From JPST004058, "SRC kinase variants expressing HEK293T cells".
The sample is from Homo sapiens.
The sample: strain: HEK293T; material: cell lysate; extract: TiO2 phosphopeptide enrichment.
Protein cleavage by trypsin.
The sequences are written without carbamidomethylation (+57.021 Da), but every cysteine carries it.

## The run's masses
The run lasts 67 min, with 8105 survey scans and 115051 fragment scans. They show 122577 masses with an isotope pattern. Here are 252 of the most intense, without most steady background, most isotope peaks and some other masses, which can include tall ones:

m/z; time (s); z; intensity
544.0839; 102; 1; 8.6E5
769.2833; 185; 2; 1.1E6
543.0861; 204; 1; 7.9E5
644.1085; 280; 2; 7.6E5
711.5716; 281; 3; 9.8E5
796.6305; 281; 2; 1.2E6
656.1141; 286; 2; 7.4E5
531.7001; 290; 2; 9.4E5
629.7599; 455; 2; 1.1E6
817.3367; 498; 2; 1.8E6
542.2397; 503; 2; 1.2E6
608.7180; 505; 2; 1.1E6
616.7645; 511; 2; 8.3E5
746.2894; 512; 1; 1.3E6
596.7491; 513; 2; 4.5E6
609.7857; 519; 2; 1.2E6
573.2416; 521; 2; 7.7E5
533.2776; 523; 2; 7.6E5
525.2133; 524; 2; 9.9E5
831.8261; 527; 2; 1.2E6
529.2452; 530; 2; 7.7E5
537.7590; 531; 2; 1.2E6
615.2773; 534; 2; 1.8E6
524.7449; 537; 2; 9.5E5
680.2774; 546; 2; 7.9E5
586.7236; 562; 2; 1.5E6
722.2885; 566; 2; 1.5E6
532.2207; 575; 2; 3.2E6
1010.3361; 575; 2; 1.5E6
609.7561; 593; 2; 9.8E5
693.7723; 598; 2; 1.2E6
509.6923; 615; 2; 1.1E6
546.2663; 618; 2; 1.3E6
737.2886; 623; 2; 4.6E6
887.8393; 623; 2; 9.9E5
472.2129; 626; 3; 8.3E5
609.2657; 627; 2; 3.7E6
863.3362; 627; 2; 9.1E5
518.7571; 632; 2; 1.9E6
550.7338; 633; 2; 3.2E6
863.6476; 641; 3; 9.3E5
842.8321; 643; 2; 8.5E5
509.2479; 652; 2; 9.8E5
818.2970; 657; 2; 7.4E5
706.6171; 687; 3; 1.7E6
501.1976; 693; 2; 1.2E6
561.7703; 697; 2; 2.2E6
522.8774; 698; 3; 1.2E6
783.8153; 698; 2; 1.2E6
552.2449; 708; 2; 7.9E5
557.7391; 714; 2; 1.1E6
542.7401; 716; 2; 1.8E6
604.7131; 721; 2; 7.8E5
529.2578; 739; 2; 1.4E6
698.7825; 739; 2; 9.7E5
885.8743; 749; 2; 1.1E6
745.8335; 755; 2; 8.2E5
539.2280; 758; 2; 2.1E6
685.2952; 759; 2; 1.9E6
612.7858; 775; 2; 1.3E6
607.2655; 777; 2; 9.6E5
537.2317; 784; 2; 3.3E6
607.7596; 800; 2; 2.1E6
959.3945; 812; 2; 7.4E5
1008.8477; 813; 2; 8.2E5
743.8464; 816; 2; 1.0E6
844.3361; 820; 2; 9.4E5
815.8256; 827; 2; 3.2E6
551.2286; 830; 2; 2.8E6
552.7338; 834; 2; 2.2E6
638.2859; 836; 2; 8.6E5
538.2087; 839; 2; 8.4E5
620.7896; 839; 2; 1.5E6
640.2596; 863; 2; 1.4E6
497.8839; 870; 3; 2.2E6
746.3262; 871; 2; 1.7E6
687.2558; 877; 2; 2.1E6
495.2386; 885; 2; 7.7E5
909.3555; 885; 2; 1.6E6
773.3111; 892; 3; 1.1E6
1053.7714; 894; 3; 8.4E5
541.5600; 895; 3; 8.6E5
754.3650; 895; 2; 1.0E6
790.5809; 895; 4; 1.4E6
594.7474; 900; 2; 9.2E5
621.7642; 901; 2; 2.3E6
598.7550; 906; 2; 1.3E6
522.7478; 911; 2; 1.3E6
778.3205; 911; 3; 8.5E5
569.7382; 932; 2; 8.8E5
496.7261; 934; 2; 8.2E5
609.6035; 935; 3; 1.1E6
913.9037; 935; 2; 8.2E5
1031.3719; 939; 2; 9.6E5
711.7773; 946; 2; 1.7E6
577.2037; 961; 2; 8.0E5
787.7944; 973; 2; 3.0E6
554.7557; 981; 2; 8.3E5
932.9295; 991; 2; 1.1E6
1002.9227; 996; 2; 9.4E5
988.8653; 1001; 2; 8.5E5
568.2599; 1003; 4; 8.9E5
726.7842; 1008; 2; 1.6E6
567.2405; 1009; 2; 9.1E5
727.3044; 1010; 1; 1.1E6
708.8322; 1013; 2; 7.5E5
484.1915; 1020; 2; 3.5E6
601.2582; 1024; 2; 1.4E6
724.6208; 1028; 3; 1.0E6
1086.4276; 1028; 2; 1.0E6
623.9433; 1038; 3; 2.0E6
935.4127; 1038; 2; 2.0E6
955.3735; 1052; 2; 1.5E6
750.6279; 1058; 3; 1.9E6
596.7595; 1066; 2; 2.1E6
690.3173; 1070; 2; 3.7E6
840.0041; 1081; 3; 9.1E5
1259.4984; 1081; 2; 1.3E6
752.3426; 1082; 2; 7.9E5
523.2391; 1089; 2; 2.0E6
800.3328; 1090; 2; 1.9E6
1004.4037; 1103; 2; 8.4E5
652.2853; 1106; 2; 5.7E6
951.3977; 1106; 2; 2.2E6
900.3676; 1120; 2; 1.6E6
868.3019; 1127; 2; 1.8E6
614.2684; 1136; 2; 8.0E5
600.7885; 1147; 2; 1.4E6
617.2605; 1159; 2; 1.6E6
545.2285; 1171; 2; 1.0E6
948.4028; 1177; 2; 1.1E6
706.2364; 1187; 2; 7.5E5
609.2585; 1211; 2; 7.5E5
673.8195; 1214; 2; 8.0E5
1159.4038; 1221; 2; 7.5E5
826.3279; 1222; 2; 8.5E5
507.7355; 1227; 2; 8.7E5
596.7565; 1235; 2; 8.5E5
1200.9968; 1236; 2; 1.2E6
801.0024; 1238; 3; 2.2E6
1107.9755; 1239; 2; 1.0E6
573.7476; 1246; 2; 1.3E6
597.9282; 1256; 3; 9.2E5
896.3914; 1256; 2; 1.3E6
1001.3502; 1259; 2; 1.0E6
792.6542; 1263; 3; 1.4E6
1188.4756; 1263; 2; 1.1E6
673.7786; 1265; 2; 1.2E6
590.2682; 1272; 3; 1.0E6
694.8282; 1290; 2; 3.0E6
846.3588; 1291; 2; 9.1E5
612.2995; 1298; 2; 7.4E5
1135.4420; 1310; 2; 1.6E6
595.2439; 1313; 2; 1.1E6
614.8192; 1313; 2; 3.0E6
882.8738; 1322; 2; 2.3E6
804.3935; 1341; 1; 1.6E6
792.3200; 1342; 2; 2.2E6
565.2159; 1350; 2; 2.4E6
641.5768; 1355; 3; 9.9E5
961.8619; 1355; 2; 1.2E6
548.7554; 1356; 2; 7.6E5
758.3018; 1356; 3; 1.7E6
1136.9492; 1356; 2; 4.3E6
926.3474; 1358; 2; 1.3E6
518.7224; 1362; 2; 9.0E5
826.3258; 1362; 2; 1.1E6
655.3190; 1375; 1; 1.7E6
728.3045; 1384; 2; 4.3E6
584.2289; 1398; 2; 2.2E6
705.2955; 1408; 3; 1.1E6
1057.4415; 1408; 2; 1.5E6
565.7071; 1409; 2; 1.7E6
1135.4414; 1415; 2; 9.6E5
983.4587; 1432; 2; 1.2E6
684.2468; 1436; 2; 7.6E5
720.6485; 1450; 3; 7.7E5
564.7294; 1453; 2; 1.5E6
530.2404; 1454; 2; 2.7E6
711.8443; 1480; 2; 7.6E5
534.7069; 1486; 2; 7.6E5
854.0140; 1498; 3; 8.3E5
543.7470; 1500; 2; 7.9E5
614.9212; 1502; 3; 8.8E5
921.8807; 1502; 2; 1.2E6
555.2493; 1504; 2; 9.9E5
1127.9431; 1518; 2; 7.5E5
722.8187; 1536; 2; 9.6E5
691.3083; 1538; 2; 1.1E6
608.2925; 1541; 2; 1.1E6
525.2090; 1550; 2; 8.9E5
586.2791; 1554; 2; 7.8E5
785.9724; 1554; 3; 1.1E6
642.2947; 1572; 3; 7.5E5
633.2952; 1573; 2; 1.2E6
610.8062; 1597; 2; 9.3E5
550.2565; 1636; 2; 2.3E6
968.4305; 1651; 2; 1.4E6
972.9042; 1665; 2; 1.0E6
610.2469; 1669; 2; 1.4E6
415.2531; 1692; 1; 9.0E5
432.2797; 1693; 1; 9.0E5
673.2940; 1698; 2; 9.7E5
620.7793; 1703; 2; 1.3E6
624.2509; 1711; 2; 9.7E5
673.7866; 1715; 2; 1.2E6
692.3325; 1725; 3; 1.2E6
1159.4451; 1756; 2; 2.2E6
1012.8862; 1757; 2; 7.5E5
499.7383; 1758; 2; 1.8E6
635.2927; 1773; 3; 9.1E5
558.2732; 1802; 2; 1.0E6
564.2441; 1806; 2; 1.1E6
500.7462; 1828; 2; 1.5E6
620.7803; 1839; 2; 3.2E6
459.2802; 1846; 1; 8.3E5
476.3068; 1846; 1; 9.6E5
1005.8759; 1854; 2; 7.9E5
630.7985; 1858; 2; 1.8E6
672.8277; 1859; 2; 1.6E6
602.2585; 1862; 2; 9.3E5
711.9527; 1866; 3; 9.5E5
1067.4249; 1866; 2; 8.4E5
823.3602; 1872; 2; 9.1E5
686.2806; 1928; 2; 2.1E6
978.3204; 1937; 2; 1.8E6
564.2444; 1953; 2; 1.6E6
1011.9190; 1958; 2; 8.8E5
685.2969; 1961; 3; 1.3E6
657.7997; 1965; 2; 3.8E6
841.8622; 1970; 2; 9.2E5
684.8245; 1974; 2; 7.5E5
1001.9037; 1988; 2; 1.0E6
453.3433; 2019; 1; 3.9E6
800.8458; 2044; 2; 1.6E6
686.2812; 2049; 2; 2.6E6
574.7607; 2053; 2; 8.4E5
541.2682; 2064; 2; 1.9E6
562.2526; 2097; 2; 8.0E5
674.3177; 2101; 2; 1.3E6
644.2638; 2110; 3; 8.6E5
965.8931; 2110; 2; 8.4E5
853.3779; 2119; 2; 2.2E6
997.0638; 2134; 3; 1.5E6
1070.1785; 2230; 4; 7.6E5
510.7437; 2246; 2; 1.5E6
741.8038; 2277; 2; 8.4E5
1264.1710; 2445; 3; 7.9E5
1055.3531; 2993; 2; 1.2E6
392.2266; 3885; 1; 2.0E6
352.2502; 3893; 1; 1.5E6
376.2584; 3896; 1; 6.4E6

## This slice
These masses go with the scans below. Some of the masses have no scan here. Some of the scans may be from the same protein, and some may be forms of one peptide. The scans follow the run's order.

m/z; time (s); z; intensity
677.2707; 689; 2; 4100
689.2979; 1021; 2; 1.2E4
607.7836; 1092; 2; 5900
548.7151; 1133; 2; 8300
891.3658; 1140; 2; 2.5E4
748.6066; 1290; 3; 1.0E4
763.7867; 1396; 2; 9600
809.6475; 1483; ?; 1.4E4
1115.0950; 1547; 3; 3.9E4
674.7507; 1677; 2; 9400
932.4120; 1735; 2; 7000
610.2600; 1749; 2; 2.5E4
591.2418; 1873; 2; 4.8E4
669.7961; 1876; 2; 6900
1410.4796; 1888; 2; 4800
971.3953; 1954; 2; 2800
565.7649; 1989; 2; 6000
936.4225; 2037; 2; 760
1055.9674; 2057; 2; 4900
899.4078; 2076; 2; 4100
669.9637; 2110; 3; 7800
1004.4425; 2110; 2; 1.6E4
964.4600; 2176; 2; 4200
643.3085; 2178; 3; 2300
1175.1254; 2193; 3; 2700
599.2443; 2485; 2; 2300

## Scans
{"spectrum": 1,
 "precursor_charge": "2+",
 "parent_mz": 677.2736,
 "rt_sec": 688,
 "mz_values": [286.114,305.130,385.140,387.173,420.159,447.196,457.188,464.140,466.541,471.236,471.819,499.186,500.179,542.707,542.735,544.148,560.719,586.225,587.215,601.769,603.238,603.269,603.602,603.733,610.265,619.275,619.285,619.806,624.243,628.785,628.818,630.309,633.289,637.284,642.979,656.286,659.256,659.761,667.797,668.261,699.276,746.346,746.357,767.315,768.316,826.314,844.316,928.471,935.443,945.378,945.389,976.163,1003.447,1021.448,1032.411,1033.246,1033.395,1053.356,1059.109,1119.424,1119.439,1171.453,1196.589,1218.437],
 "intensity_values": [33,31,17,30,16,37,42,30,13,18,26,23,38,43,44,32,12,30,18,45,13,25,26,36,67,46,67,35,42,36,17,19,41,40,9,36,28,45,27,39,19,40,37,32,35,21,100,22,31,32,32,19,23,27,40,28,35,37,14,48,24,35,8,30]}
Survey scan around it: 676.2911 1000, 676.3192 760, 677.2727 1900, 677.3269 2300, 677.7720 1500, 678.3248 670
Putative peptide: FSSSTEQSSAS[Phospho]R
Reliability: possible, 50%
Close rivals: FSSSTEQSS[Phospho]ASR, unlikely, 30%; FSSSTEQS[Phospho]SASR, unlikely, 20%
Source protein: Segment polarity protein dishevelled homolog DVL-2 (DVL2, O14641) (or a close relative)
Fragment annotation, taking the likeliest candidate: 844.316: y7, 1119.424: y10, 746.346: y7-H3PO4, 668.261: precursor-H2O 2+, 500.179: y4, 603.733: y11 2+, 767.315: b7, 1021.448: y10-H3PO4, 587.215: y5

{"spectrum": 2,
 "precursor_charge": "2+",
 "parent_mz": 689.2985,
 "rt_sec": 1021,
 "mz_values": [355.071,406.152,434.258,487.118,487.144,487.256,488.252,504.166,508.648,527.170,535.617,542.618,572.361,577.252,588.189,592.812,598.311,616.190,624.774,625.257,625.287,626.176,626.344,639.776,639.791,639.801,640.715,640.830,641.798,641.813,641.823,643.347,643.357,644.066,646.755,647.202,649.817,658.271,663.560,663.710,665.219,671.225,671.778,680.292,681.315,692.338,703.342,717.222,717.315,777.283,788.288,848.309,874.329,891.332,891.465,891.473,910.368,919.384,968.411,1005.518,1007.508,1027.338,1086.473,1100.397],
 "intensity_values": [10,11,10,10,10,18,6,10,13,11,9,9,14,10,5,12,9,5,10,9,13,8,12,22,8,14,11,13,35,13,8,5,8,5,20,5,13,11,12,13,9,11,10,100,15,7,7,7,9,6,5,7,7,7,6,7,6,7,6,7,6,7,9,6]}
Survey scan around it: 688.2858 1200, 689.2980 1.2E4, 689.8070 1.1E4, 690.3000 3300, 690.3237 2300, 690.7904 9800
Putative peptide: EY[Phospho]NFTRPNEK
Reliability: confident, 99%
Source protein: BTB/POZ domain-containing protein KCTD20 (KCTD20, Q7Z5Y7)
Fragment annotation: 680.292: precursor-H2O 2+, 487.256: y4, 355.071: b2-H2O, 487.118: b3, 624.774: y9 2+, 643.357: y5, 891.332: b6, 717.222: b5-H2O, 1005.518: y8, 874.329: b6-NH3, 891.465: y7, 616.190: b4-H2O

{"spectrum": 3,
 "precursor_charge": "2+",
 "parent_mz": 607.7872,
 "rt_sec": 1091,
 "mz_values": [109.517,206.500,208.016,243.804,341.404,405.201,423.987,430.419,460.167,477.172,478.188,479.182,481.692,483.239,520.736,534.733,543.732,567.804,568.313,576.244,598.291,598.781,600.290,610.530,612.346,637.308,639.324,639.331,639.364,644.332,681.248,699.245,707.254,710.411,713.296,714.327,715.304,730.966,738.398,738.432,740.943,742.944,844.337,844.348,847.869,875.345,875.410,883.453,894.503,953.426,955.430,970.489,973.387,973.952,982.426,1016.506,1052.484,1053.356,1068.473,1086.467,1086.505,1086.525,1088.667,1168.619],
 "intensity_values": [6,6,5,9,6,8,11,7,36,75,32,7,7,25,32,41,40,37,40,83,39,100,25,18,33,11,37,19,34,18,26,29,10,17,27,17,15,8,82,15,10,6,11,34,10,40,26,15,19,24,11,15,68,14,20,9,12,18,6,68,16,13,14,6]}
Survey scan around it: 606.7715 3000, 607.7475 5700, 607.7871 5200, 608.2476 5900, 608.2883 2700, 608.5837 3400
Putative peptide: KLEMHVY[Phospho]SK
Reliability: confident, 99%
Source protein: Cleavage and polyadenylation specificity factor subunit 3 (CPSF3, Q9UKF6)
Fragment annotation: 598.781: precursor-H2O 2+, 576.244: y4, 738.398: b6, 477.172: y3, 973.387: y7, 1086.467: y8, 534.733: b8 2+, 543.732: y8 2+, 478.188: y7-H2O 2+, 713.296: y5, 639.331: b5, 844.337: y6, 1068.473: b8

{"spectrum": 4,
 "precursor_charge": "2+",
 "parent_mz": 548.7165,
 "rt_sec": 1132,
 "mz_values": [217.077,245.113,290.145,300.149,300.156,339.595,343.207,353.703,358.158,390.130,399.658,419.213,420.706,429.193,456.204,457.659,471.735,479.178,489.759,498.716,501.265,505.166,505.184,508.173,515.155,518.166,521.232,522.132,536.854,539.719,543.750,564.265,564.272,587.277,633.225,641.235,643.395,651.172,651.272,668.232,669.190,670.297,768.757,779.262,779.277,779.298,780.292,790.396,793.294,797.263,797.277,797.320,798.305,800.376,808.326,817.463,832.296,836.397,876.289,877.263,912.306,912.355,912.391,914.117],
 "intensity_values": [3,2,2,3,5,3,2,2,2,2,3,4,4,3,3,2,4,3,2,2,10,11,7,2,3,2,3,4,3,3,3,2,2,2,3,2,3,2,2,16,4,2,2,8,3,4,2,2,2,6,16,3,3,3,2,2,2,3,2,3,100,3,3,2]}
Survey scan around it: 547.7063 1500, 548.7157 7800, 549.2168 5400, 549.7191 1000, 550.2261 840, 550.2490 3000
Putative peptide: ALDEYY[Phospho]DK
Reliability: probable, 95%
Source protein: V-type proton ATPase catalytic subunit A (ATP6V1A, P38606)
Fragment annotation: 912.306: y6, 668.232: y4, 797.277: y5, 505.166: y3, 779.262: y5-H2O, 300.156: b3, 539.719: precursor-H2O 2+, 429.193: b4, 390.130: y5-H2O 2+, 245.113: y2-NH3, 651.172: internal-DEYY[Phospho], 358.158: internal-LDE

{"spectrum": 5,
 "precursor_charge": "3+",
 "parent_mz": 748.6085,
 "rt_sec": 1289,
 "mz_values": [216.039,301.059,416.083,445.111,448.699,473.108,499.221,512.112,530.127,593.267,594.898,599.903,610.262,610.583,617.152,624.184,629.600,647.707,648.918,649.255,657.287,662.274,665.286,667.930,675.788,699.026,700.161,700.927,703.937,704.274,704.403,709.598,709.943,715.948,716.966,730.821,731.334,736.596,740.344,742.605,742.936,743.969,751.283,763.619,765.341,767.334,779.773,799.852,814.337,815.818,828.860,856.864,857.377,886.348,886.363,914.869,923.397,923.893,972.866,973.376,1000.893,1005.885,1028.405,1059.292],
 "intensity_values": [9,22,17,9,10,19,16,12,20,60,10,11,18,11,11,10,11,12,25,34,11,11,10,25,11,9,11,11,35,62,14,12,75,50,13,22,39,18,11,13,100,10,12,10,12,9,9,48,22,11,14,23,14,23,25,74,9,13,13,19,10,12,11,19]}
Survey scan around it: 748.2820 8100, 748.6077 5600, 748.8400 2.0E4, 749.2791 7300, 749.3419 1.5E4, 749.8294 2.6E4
Putative peptide: Y[Phospho]GDGGSS[Phospho]FQSTTGHCVHMR
Reliability: confident, 98%
Source protein: Heterogeneous nuclear ribonucleoprotein H2 (HNRNPH2, P55795)
Fragment annotation: 742.936: precursor-NH3 3+, 914.869: y16 2+, 593.267: y10 2+, 715.948: precursor-H3PO4 3+, 886.348: y15 2+, 301.059: b2, 814.337: y13 2+, 730.821: y12 2+, 530.127: b5, 1059.292: b9, 473.108: b4, 416.083: b3, 499.221: y8 2+, 923.893: y17-H3PO4 2+ 13C, 742.605: precursor-H2O 3+, 765.341: y13-H3PO4 2+, 512.112: b5-H2O, 657.287: y11 2+, 617.152: b6, 448.699: y7 2+, 1000.893: y18 2+, 445.111: a4, 923.397: y17-H3PO4 2+, 216.039: a1

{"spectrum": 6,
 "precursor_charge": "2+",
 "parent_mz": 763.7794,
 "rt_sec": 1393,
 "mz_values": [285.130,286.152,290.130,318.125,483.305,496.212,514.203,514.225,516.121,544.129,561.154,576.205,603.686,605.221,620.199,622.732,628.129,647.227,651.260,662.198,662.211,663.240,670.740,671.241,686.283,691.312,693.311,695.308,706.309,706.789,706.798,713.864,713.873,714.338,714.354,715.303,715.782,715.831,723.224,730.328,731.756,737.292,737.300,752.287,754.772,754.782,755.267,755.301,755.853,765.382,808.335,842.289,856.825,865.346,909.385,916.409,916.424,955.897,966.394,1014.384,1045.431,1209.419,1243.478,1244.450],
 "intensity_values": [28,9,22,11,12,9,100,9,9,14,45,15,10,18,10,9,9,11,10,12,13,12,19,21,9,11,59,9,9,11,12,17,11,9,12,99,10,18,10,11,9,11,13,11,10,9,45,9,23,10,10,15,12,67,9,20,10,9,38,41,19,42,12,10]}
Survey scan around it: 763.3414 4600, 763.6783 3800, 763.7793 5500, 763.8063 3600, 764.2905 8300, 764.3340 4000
Putative peptide: WMY[Phospho]TGGEDCTAR
Reliability: probable, 90%
Source protein: Target of rapamycin complex subunit LST8 (MLST8, Q9BVC4)
Fragment annotation: 865.346: y8, 755.267: precursor-NH3 2+, 561.154: b3, 1209.419: y10, 966.394: y9, 290.130: a2, 671.241: y11 2+ 13C, 670.740: y11 2+, 605.221: y10 2+, 662.211: b4, 318.125: b2, 808.335: y7, 754.772: precursor-H2O 2+

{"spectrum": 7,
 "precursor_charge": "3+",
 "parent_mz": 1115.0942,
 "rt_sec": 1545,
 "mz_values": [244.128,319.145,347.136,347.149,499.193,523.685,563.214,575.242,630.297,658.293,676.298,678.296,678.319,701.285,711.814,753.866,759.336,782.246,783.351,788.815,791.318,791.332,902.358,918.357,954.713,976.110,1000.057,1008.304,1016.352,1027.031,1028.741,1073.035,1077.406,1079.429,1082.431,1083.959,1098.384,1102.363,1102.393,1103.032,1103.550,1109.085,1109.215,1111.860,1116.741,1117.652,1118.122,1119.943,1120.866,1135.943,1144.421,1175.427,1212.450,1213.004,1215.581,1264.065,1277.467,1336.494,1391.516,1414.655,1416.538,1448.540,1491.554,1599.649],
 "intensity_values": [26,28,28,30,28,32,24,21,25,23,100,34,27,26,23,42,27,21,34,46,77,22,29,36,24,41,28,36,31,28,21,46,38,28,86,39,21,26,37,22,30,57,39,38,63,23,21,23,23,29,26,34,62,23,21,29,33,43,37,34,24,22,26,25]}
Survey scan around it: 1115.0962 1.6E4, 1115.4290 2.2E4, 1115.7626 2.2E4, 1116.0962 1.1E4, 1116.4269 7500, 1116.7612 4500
Putative peptide: GGTMTDLDEQEDESMETTGKDEDENST[Phospho]GNK
Reliability: possible, 45%
Close rivals: GGTMTDLDEQEDESMETTGKDEDENS[Phospho]TGNK, possible, 40%
Source protein: SWI/SNF complex subunit SMARCC2 (SMARCC2, Q8TAQ2)
Fragment annotation, taking the likeliest candidate: 676.298: b7, 1082.431: precursor-H3PO4 3+, 791.318: b8, 1212.450: y21 2+, 1109.085: precursor-H2O 3+, 918.357: y16 2+, 902.358: b9-H2O, 1135.943: b21 2+, 499.193: y4, 319.145: a4, 347.136: b4, 1491.554: b14-NH3, 244.128: y2-NH3, 563.214: b6, 658.293: b7-H2O, 1448.540: y25 2+

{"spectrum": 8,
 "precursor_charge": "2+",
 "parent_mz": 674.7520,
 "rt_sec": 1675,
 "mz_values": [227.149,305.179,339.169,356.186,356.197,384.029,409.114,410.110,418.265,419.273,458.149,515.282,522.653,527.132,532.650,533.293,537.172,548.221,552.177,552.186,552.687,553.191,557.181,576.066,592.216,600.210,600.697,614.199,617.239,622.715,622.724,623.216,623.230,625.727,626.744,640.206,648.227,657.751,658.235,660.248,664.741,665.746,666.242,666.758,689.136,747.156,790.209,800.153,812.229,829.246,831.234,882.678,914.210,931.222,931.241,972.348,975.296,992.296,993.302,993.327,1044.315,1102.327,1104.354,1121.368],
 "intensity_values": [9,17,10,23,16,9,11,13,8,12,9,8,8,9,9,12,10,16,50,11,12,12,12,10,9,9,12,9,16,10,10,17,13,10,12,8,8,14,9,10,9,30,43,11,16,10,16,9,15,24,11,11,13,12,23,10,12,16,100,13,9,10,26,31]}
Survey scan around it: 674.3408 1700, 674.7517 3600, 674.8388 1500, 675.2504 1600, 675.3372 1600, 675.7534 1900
Putative peptide: REFS[Phospho]GGSY[Phospho]SAK
Reliability: possible, 60%
Close rivals: REFSGGS[Phospho]Y[Phospho]SAK, unlikely, 20%; REFS[Phospho]GGS[Phospho]YSAK, unlikely, 5%
Source protein: Serine/threonine-protein kinase MRCK alpha (CDC42BPA, Q5VT25)
Fragment annotation, taking the likeliest candidate: 666.242: precursor-NH3 2+, 665.746: precursor-H2O 2+, 305.179: y3, 548.221: y4, 617.239: y5-H2O, 557.181: b9-H2O 2+, 600.210: b4, 1044.315: b8, 640.206: b5-NH3

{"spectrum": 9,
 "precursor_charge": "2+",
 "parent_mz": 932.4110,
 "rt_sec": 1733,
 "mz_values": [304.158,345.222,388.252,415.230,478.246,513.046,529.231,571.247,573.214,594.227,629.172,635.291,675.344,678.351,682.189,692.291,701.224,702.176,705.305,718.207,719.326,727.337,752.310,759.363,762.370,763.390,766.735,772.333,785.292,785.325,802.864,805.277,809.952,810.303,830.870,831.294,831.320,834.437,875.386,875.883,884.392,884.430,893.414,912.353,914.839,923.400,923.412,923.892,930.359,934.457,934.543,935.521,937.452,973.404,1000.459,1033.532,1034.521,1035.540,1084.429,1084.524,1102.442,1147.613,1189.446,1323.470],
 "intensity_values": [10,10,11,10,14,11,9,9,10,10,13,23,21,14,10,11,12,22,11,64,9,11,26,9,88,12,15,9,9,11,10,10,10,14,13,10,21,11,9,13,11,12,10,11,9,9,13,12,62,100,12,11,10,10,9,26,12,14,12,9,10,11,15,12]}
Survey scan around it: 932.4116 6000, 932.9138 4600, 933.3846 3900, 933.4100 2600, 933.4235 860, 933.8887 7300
Putative peptide: SGDSQY[Phospho]IVTASSDNLAR
Reliability: probable, 90%
Source protein: Target of rapamycin complex subunit LST8 (MLST8, Q9BVC4)
Fragment annotation: 934.457: y9, 762.370: y7, 718.207: b6, 930.359: b8, 1033.532: y10, 675.344: y6, 1084.429: b10-H2O, 923.892: precursor-NH3 2+, 912.353: b8-H2O, 1102.442: b10, 831.294: b7, 802.864: y14 2+, 759.363: y13 2+, 923.400: precursor-H2O 2+

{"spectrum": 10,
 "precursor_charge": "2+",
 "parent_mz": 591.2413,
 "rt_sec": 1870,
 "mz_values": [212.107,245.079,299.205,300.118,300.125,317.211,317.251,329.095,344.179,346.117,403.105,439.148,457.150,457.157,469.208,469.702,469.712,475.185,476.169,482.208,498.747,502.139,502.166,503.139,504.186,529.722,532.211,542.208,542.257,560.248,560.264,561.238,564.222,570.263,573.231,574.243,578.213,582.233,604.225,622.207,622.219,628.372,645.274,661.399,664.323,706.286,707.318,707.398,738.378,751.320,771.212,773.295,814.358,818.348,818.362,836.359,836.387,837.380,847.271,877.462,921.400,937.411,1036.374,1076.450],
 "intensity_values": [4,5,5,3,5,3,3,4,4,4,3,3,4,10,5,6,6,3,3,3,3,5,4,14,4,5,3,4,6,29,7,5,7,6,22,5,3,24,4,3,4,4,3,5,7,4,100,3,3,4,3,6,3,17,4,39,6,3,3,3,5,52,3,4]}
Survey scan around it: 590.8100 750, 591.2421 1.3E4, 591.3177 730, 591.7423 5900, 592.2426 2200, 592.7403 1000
Putative peptide: DETEFY[Phospho]LGK
Reliability: confident, 99%
Source protein: Large ribosomal subunit protein eL33 (RPL35A, P18077)
Fragment annotation: 707.318: y5, 937.411: y7, 836.359: y6, 560.248: y4, 582.233: precursor-H2O 2+, 818.348: y6-H2O, 457.157: b4-H2O, 542.257: precursor-H3PO4 2+, 245.079: b2, 469.208: y7 2+, 604.225: b5-H2O

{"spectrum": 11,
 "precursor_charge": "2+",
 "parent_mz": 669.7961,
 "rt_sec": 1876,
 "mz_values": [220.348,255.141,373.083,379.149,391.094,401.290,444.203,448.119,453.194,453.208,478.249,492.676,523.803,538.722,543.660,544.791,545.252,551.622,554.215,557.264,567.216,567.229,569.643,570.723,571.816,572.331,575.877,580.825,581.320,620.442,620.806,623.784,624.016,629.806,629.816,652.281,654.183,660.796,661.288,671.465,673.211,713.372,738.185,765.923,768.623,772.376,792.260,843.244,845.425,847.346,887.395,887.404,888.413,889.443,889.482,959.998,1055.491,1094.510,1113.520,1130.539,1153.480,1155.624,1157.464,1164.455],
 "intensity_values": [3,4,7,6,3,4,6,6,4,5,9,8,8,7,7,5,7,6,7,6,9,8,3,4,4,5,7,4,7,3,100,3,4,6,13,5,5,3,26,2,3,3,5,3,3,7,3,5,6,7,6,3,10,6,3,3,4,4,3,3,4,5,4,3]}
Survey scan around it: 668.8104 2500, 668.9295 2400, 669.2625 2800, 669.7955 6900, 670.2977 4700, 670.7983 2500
Putative peptide: KGS[Phospho]VDQY[Phospho]LLR
Reliability: confident, 99%
Source protein: E3 ubiquitin-protein ligase RNF169 (RNF169, Q8NCN4)
Fragment annotation: 620.806: precursor-H3PO4 2+, 661.288: precursor-NH3 2+, 567.216: b5, 772.376: y5, 444.203: y6 2+, 1153.480: y8, 255.141: b3-H3PO4, 401.290: y3, 1055.491: y8-H3PO4, 1164.455: b9, 887.404: y6, 660.796: precursor-H2O 2+

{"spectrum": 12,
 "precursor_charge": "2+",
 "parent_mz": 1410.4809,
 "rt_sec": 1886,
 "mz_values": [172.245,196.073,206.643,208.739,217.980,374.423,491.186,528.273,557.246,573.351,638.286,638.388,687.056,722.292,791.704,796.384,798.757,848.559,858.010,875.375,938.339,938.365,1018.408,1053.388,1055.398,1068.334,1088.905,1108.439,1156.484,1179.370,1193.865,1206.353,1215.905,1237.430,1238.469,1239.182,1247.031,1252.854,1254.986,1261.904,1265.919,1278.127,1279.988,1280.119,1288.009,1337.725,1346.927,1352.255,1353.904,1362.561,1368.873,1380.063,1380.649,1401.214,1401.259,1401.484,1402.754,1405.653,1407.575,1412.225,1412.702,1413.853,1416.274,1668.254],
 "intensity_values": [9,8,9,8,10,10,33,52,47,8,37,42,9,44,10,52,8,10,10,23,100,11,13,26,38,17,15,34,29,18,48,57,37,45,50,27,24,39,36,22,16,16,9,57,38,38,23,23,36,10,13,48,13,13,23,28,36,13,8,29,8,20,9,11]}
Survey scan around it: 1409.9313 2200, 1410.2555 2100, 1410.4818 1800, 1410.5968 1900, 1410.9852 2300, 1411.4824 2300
Putative peptide: GAYGGGYGGYDDY[Phospho]GGYNDGY[Phospho]GFGSDR
Reliability: unlikely, 25%
Close rivals: GAYGGGYGGYDDYGGY[Phospho]NDGY[Phospho]GFGSDR, unlikely, 20%; GAYGGGYGGY[Phospho]DDYGGYNDGY[Phospho]GFGSDR, unlikely, 5%
Source protein: Heterogeneous nuclear ribonucleoprotein H2 (HNRNPH2, P55795), if the peptide is right
Fragment annotation, taking the likeliest candidate: 938.339: y8, 722.292: b9-H2O, 638.286: y6, 1401.484: precursor-H2O 2+, 1053.388: y9, 1179.370: y20 2+, 1018.408: b11

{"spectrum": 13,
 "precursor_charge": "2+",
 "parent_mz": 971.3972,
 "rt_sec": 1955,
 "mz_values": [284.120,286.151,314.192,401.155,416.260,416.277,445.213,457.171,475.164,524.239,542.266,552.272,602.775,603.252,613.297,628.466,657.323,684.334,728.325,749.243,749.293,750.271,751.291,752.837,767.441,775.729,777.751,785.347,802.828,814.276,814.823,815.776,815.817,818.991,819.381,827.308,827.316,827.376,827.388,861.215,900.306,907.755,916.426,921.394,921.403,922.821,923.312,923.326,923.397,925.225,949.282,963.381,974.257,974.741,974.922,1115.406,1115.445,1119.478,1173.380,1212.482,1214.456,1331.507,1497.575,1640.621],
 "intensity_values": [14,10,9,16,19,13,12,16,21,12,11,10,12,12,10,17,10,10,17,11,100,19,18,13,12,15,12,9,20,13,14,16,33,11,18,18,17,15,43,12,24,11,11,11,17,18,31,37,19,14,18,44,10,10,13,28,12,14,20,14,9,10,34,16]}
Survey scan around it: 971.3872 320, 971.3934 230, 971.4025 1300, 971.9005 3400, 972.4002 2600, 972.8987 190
Putative peptide: LAEMPADSGY[Phospho]PAY[Phospho]LGAR
Reliability: probable, 90%
Close rivals: LAEMPADS[Phospho]GYPAY[Phospho]LGAR, unlikely, 5%
Source protein: V-type proton ATPase catalytic subunit A (ATP6V1A, P38606)
Fragment annotation, taking the likeliest candidate: 749.293: y13 2+, 1497.575: y13, 1115.406: b10, 416.260: y4, 728.325: b7, 827.376: y7, 1212.482: b11, 814.823: y14 2+, 445.213: b4, 542.266: b5, 286.151: y3-NH3, 613.297: b6, 1214.456: y10

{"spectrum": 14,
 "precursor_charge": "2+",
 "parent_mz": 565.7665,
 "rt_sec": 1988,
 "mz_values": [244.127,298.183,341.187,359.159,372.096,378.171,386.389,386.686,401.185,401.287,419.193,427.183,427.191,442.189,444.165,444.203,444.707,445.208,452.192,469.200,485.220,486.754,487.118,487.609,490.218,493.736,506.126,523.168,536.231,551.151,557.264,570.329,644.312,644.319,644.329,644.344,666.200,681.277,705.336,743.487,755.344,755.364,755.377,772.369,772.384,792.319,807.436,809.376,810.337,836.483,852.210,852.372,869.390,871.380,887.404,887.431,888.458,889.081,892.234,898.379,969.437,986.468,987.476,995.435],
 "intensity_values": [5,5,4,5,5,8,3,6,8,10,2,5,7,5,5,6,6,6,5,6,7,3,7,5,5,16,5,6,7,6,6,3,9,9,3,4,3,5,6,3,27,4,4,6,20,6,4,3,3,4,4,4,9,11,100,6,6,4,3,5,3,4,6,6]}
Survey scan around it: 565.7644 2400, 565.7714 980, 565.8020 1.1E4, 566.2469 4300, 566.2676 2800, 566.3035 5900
Compared with scan 11, the neutral mass is about 208.06 Da lighter. Shared peaks include scan 11's y3, y5, y6 and y6 2+. Shifted by that mass: that scan's b5 to 359.159 (b4 here).
Putative peptide: GSVDQY[Phospho]LLR
Reliability: confident, 99%
Source protein: E3 ubiquitin-protein ligase RNF169 (RNF169, Q8NCN4)
Fragment annotation: 887.404: y6, 755.344: y5-NH3, 493.736: y7 2+, 401.287: y3, 869.390: y6-H2O, 644.319: y4, 378.171: y5-NH3 2+, 487.118: internal-DQY[Phospho], 485.220: y7-NH3 2+, 772.369: y5, 445.208: y6 2+ 13C2, 469.200: b5-H2O, 444.707: y6 2+ 13C, 386.686: y5 2+, 444.203: y6 2+, 359.159: b4, 372.096: internal-QY[Phospho], 244.127: b3, 986.468: y7, 969.437: y7-NH3

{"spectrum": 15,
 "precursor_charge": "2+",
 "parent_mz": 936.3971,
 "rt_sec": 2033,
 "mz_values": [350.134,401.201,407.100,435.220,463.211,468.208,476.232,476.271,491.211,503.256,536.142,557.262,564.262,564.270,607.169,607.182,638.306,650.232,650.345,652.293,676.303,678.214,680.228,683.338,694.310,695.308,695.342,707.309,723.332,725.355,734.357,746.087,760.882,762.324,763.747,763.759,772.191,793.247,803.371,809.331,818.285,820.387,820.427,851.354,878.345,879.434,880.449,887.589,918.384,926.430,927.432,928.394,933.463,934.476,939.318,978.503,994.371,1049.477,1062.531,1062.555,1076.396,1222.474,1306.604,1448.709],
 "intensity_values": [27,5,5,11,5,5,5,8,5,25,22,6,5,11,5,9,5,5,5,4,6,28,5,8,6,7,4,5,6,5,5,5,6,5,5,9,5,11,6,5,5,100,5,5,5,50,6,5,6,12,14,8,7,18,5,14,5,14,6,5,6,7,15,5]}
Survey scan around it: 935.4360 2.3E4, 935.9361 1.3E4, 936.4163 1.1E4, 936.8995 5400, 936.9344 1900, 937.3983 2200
Putative peptide: Y[Phospho]YEAADTVTQFDNVR
Reliability: possible, 55%
Close rivals: YY[Phospho]EAADTVTQFDNVR, possible, 40%
Source protein: SWI/SNF complex subunit SMARCC2 (SMARCC2, Q8TAQ2)
Fragment annotation, taking the likeliest candidate: 879.434: y7, 678.214: b5, 503.256: y4, 536.142: b3, 978.503: y8, 793.247: b6, 607.182: b4, 1222.474: b10, 1076.396: b9-H2O, 1062.531: y9-NH3, 407.100: b2
Likely co-fragmented peptide: YADLTEDQLPSCESLK (2+), giving 350.134: b3, 476.271: y4, 564.270: b5, 723.332: y6, 820.387: y7, 1049.477: b9

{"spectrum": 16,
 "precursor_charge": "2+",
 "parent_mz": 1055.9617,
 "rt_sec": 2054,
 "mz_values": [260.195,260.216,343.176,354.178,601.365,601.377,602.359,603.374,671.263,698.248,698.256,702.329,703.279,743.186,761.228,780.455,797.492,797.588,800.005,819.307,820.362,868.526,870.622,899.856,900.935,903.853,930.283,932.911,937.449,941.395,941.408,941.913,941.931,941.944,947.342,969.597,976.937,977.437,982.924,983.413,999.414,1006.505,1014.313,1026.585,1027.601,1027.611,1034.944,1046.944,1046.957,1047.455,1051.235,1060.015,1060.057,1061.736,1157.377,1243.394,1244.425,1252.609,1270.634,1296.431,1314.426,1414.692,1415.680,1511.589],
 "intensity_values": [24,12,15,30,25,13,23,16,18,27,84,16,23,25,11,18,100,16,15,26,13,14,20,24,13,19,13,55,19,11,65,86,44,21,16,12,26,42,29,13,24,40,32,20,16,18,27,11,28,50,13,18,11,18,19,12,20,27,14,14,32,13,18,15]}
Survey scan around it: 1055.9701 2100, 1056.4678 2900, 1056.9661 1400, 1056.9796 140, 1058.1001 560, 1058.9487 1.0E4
Putative peptide: TGAPQY[Phospho]GSY[Phospho]GTAPVNLNIK
Reliability: likely, 75%
Close rivals: TGAPQY[Phospho]GS[Phospho]YGTAPVNLNIK, unlikely, 10%
Source protein: Pre-mRNA 3'-end-processing factor FIP1 (FIP1L1, Q6UN15)
Fragment annotation, taking the likeliest candidate: 797.492: y7, 941.913: y16 2+ 13C, 698.256: b6, 941.408: y16 2+, 932.911: y16-NH3 2+, 1047.455: precursor-NH3 2+, 977.437: y17 2+ 13C, 1314.426: b12, 354.178: internal-GAPQ, 1046.957: precursor-H2O 2+, 1252.609: y11-NH3, 976.937: y17 2+, 601.365: y5, 260.195: y2, 1026.585: y10, 780.455: y7-NH3, 868.526: y8, 1296.431: b12-H2O, 1243.394: b11

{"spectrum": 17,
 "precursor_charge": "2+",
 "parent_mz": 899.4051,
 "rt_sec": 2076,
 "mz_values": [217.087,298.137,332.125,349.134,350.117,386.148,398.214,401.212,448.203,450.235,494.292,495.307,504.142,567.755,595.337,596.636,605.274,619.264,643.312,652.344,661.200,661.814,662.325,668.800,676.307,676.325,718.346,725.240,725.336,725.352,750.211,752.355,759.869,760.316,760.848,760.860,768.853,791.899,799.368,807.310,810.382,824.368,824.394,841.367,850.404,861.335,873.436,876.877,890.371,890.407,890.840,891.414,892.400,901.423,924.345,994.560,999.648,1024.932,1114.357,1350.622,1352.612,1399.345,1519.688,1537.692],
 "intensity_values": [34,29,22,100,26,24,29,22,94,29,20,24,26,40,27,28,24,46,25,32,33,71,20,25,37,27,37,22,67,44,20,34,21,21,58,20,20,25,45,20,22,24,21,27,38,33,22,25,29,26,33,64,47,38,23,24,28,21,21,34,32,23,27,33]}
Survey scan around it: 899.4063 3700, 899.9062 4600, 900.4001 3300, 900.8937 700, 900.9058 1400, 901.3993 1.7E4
Putative peptide: VGSHITGGDIY[Phospho]GIVSEN
Reliability: unlikely, 25%
Source protein: V-type proton ATPase catalytic subunit A (ATP6V1A, P38606), if the peptide is right
Fragment annotation: 349.134: y3, 448.203: y4, 725.336: b14 2+, 619.264: b12 2+, 850.404: precursor-H3PO4 2+, 1350.622: b13, 861.335: y7, 652.344: b7, 841.367: y16-NH3 2+, 890.407: precursor-H2O 2+, 824.368: b16-H2O 2+, 824.394: b9, 768.853: b15 2+

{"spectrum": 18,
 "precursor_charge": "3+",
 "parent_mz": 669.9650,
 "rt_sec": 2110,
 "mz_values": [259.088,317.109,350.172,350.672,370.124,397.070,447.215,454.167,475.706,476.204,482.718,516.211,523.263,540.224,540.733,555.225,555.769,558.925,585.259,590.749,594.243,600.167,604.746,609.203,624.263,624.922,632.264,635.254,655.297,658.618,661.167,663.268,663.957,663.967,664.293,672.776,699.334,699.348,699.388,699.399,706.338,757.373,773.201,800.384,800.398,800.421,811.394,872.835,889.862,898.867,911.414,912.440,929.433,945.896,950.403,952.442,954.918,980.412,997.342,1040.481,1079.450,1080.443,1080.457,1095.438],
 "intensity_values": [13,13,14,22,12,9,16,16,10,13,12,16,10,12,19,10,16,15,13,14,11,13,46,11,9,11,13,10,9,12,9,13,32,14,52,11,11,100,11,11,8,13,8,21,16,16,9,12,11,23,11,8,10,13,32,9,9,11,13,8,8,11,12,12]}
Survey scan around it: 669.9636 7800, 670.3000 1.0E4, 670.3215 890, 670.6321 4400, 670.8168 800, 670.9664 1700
Putative peptide: VIY[Phospho]HLDEEETPY[Phospho]LVK
Reliability: probable, 90%
Source protein: Segment polarity protein dishevelled homolog DVL-2 (DVL2, O14641)
Fragment annotation: 699.348: y5, 664.293: precursor-NH3 3+, 604.746: b9 2+, 950.403: b7, 663.957: precursor-H2O 3+, 800.398: y6, 350.172: y5 2+, 945.896: y14-H2O 2+, 585.259: y4-NH3, 540.224: b8 2+, 872.835: b13-H2O 2+, 911.414: y7-H2O, 889.862: y13-NH3 2+, 609.203: internal-Y[Phospho]HLD, 475.706: b7 2+, 555.225: internal-TPY[Phospho]L, 929.433: y7, 954.918: y14 2+, 706.338: b5, 1079.450: b8, 1040.481: y8-H2O

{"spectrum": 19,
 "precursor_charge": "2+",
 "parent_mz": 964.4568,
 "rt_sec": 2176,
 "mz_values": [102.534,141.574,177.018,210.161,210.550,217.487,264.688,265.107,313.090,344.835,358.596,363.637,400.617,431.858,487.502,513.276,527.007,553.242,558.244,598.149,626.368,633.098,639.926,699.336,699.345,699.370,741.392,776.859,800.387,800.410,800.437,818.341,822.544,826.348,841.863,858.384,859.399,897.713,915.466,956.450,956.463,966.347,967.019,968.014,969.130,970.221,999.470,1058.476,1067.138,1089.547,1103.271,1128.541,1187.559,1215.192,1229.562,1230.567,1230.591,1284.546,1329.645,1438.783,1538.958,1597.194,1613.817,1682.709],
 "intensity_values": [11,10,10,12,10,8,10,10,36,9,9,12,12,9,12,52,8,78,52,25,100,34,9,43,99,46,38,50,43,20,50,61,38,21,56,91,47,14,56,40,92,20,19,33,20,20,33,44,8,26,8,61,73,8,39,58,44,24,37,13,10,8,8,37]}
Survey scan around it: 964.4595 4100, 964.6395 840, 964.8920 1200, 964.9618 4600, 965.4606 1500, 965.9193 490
Relative to scan 18, this peptide measures about 79.97 Da lighter. The peaks in common include that scan's y5 and y6. Moved by the same mass: scan 18's b5 to 626.368, b8 to 999.470.
Putative peptide: VIYHLDEEETPY[Phospho]LVK
Reliability: confident, 99%
Source protein: Segment polarity protein dishevelled homolog DVL-2 (DVL2, O14641)
Fragment annotation: 626.368: b5, 699.345: y5, 858.384: y13 2+, 553.242: internal-PY[Phospho]LV, 1128.541: b9, 1230.567: b10 13C, 841.863: b13 2+, 915.466: precursor-H3PO4 2+, 513.276: b4, 776.859: y12 2+, 1058.476: y8, 800.387: y6, 1229.562: b10, 741.392: b6, 1682.709: b13, 999.470: b8, 1284.546: y10-H2O

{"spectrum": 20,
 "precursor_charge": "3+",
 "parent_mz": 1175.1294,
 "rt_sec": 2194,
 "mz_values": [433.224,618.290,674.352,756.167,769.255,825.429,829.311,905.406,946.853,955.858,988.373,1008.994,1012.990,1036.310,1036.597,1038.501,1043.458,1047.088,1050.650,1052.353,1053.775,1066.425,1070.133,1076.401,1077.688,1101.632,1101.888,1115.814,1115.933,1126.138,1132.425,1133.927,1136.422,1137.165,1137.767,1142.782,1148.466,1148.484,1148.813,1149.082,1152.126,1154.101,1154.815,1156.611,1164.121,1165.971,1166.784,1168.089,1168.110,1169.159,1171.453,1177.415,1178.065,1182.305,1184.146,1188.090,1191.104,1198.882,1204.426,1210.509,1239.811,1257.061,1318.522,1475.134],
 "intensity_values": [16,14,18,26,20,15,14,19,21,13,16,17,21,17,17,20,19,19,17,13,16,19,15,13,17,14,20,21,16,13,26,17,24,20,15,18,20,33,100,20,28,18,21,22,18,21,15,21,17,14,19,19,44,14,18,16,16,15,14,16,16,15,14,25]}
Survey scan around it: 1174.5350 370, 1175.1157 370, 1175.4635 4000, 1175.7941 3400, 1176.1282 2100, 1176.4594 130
Putative peptide: no confident match

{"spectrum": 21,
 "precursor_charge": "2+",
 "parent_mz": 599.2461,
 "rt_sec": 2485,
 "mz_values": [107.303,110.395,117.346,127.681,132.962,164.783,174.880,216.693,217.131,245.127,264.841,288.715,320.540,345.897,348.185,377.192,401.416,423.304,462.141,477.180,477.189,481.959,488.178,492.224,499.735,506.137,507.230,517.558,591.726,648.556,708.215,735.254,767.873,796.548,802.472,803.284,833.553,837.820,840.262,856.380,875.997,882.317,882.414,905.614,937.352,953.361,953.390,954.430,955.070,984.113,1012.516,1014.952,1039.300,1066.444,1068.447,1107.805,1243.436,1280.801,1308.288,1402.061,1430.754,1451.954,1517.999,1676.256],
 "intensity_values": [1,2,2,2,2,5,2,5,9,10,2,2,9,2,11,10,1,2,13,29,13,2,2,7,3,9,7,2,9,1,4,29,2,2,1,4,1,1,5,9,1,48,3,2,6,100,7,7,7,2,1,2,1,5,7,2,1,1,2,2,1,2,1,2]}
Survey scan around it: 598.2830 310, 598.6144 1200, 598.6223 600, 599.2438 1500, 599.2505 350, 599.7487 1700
Putative peptide: MIAFY[Phospho]DMAR
Reliability: confident, 99%
Source protein: V-type proton ATPase catalytic subunit A (ATP6V1A, P38606)
Fragment annotation: 953.361: y7, 882.317: y6, 735.254: y5, 477.180: y7 2+, 462.141: internal-AFY[Phospho], 245.127: b2, 377.192: y3, 492.224: y4, 1066.444: y8, 803.284: b6-H2O

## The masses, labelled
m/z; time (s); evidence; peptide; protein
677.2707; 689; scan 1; FSSSTEQSSAS[Phospho]R (site uncertain); DVL2 (or a close relative)
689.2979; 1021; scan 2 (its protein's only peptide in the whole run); EY[Phospho]NFTRPNEK; KCTD20 (rests on one peptide)
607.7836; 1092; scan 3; KLEMHVY[Phospho]SK; CPSF3
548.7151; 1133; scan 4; ALDEYY[Phospho]DK; ATP6V1A
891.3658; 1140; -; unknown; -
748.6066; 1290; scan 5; Y[Phospho]GDGGSS[Phospho]FQSTTGHCVHMR; HNRNPH2
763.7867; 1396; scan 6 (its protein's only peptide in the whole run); WMY[Phospho]TGGEDCTAR; MLST8 (rests on one peptide)
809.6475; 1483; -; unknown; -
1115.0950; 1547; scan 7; GGTMTDLDEQEDESMETTGKDEDENST[Phospho]GNK (site uncertain); SMARCC2
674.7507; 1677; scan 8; REFS[Phospho]GGSY[Phospho]SAK (site uncertain); CDC42BPA
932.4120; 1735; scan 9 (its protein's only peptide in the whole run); SGDSQY[Phospho]IVTASSDNLAR; MLST8 (rests on one peptide)
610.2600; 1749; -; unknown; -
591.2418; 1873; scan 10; DETEFY[Phospho]LGK; RPL35A
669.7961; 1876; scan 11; KGS[Phospho]VDQY[Phospho]LLR; RNF169
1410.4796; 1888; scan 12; GAYGGGYGGYDDY[Phospho]GGYNDGY[Phospho]GFGSDR (only a guess); HNRNPH2, if the peptide is right
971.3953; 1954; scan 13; LAEMPADSGY[Phospho]PAY[Phospho]LGAR (site uncertain); ATP6V1A
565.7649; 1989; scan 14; GSVDQY[Phospho]LLR; RNF169
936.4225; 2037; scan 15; Y[Phospho]YEAADTVTQFDNVR (site uncertain); SMARCC2
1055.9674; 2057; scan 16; TGAPQY[Phospho]GSY[Phospho]GTAPVNLNIK (site uncertain); FIP1L1
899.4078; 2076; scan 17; VGSHITGGDIY[Phospho]GIVSEN (only a guess); ATP6V1A, if the peptide is right
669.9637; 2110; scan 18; VIY[Phospho]HLDEEETPY[Phospho]LVK; DVL2
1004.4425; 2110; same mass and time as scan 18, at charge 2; VIY[Phospho]HLDEEETPY[Phospho]LVK; DVL2
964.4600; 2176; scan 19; VIYHLDEEETPY[Phospho]LVK; DVL2
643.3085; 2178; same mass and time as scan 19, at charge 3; VIYHLDEEETPY[Phospho]LVK; DVL2
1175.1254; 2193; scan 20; unknown; -
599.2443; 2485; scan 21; MIAFY[Phospho]DMAR; ATP6V1A

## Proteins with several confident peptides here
- Scans 1, 18 and 19: 2 peptides of Segment polarity protein dishevelled homolog DVL-2 (DVL2, O14641). These scans cover residues 16-30 and 220-231 of its 736 residues. 1 of the peptides could also come from a close relative.
- Scans 4, 13 and 21: 3 peptides of V-type proton ATPase catalytic subunit A (ATP6V1A, P38606). These scans cover residues 365-381, 460-467 and 544-552 of its 617 residues. Scan 17 may belong here too.
- Scans 6 and 9: 2 peptides of Target of rapamycin complex subunit LST8 (MLST8, Q9BVC4). These scans cover residues 99-110 and 279-295 of its 326 residues.
- Scans 7 and 15: 2 peptides of SWI/SNF complex subunit SMARCC2 (SMARCC2, Q8TAQ2). These scans cover residues 14-28 and 374-403 of its 1214 residues.
- Scans 11 and 14: 2 peptides of E3 ubiquitin-protein ligase RNF169 (RNF169, Q8NCN4). These scans cover residues 691-700 of its 708 residues.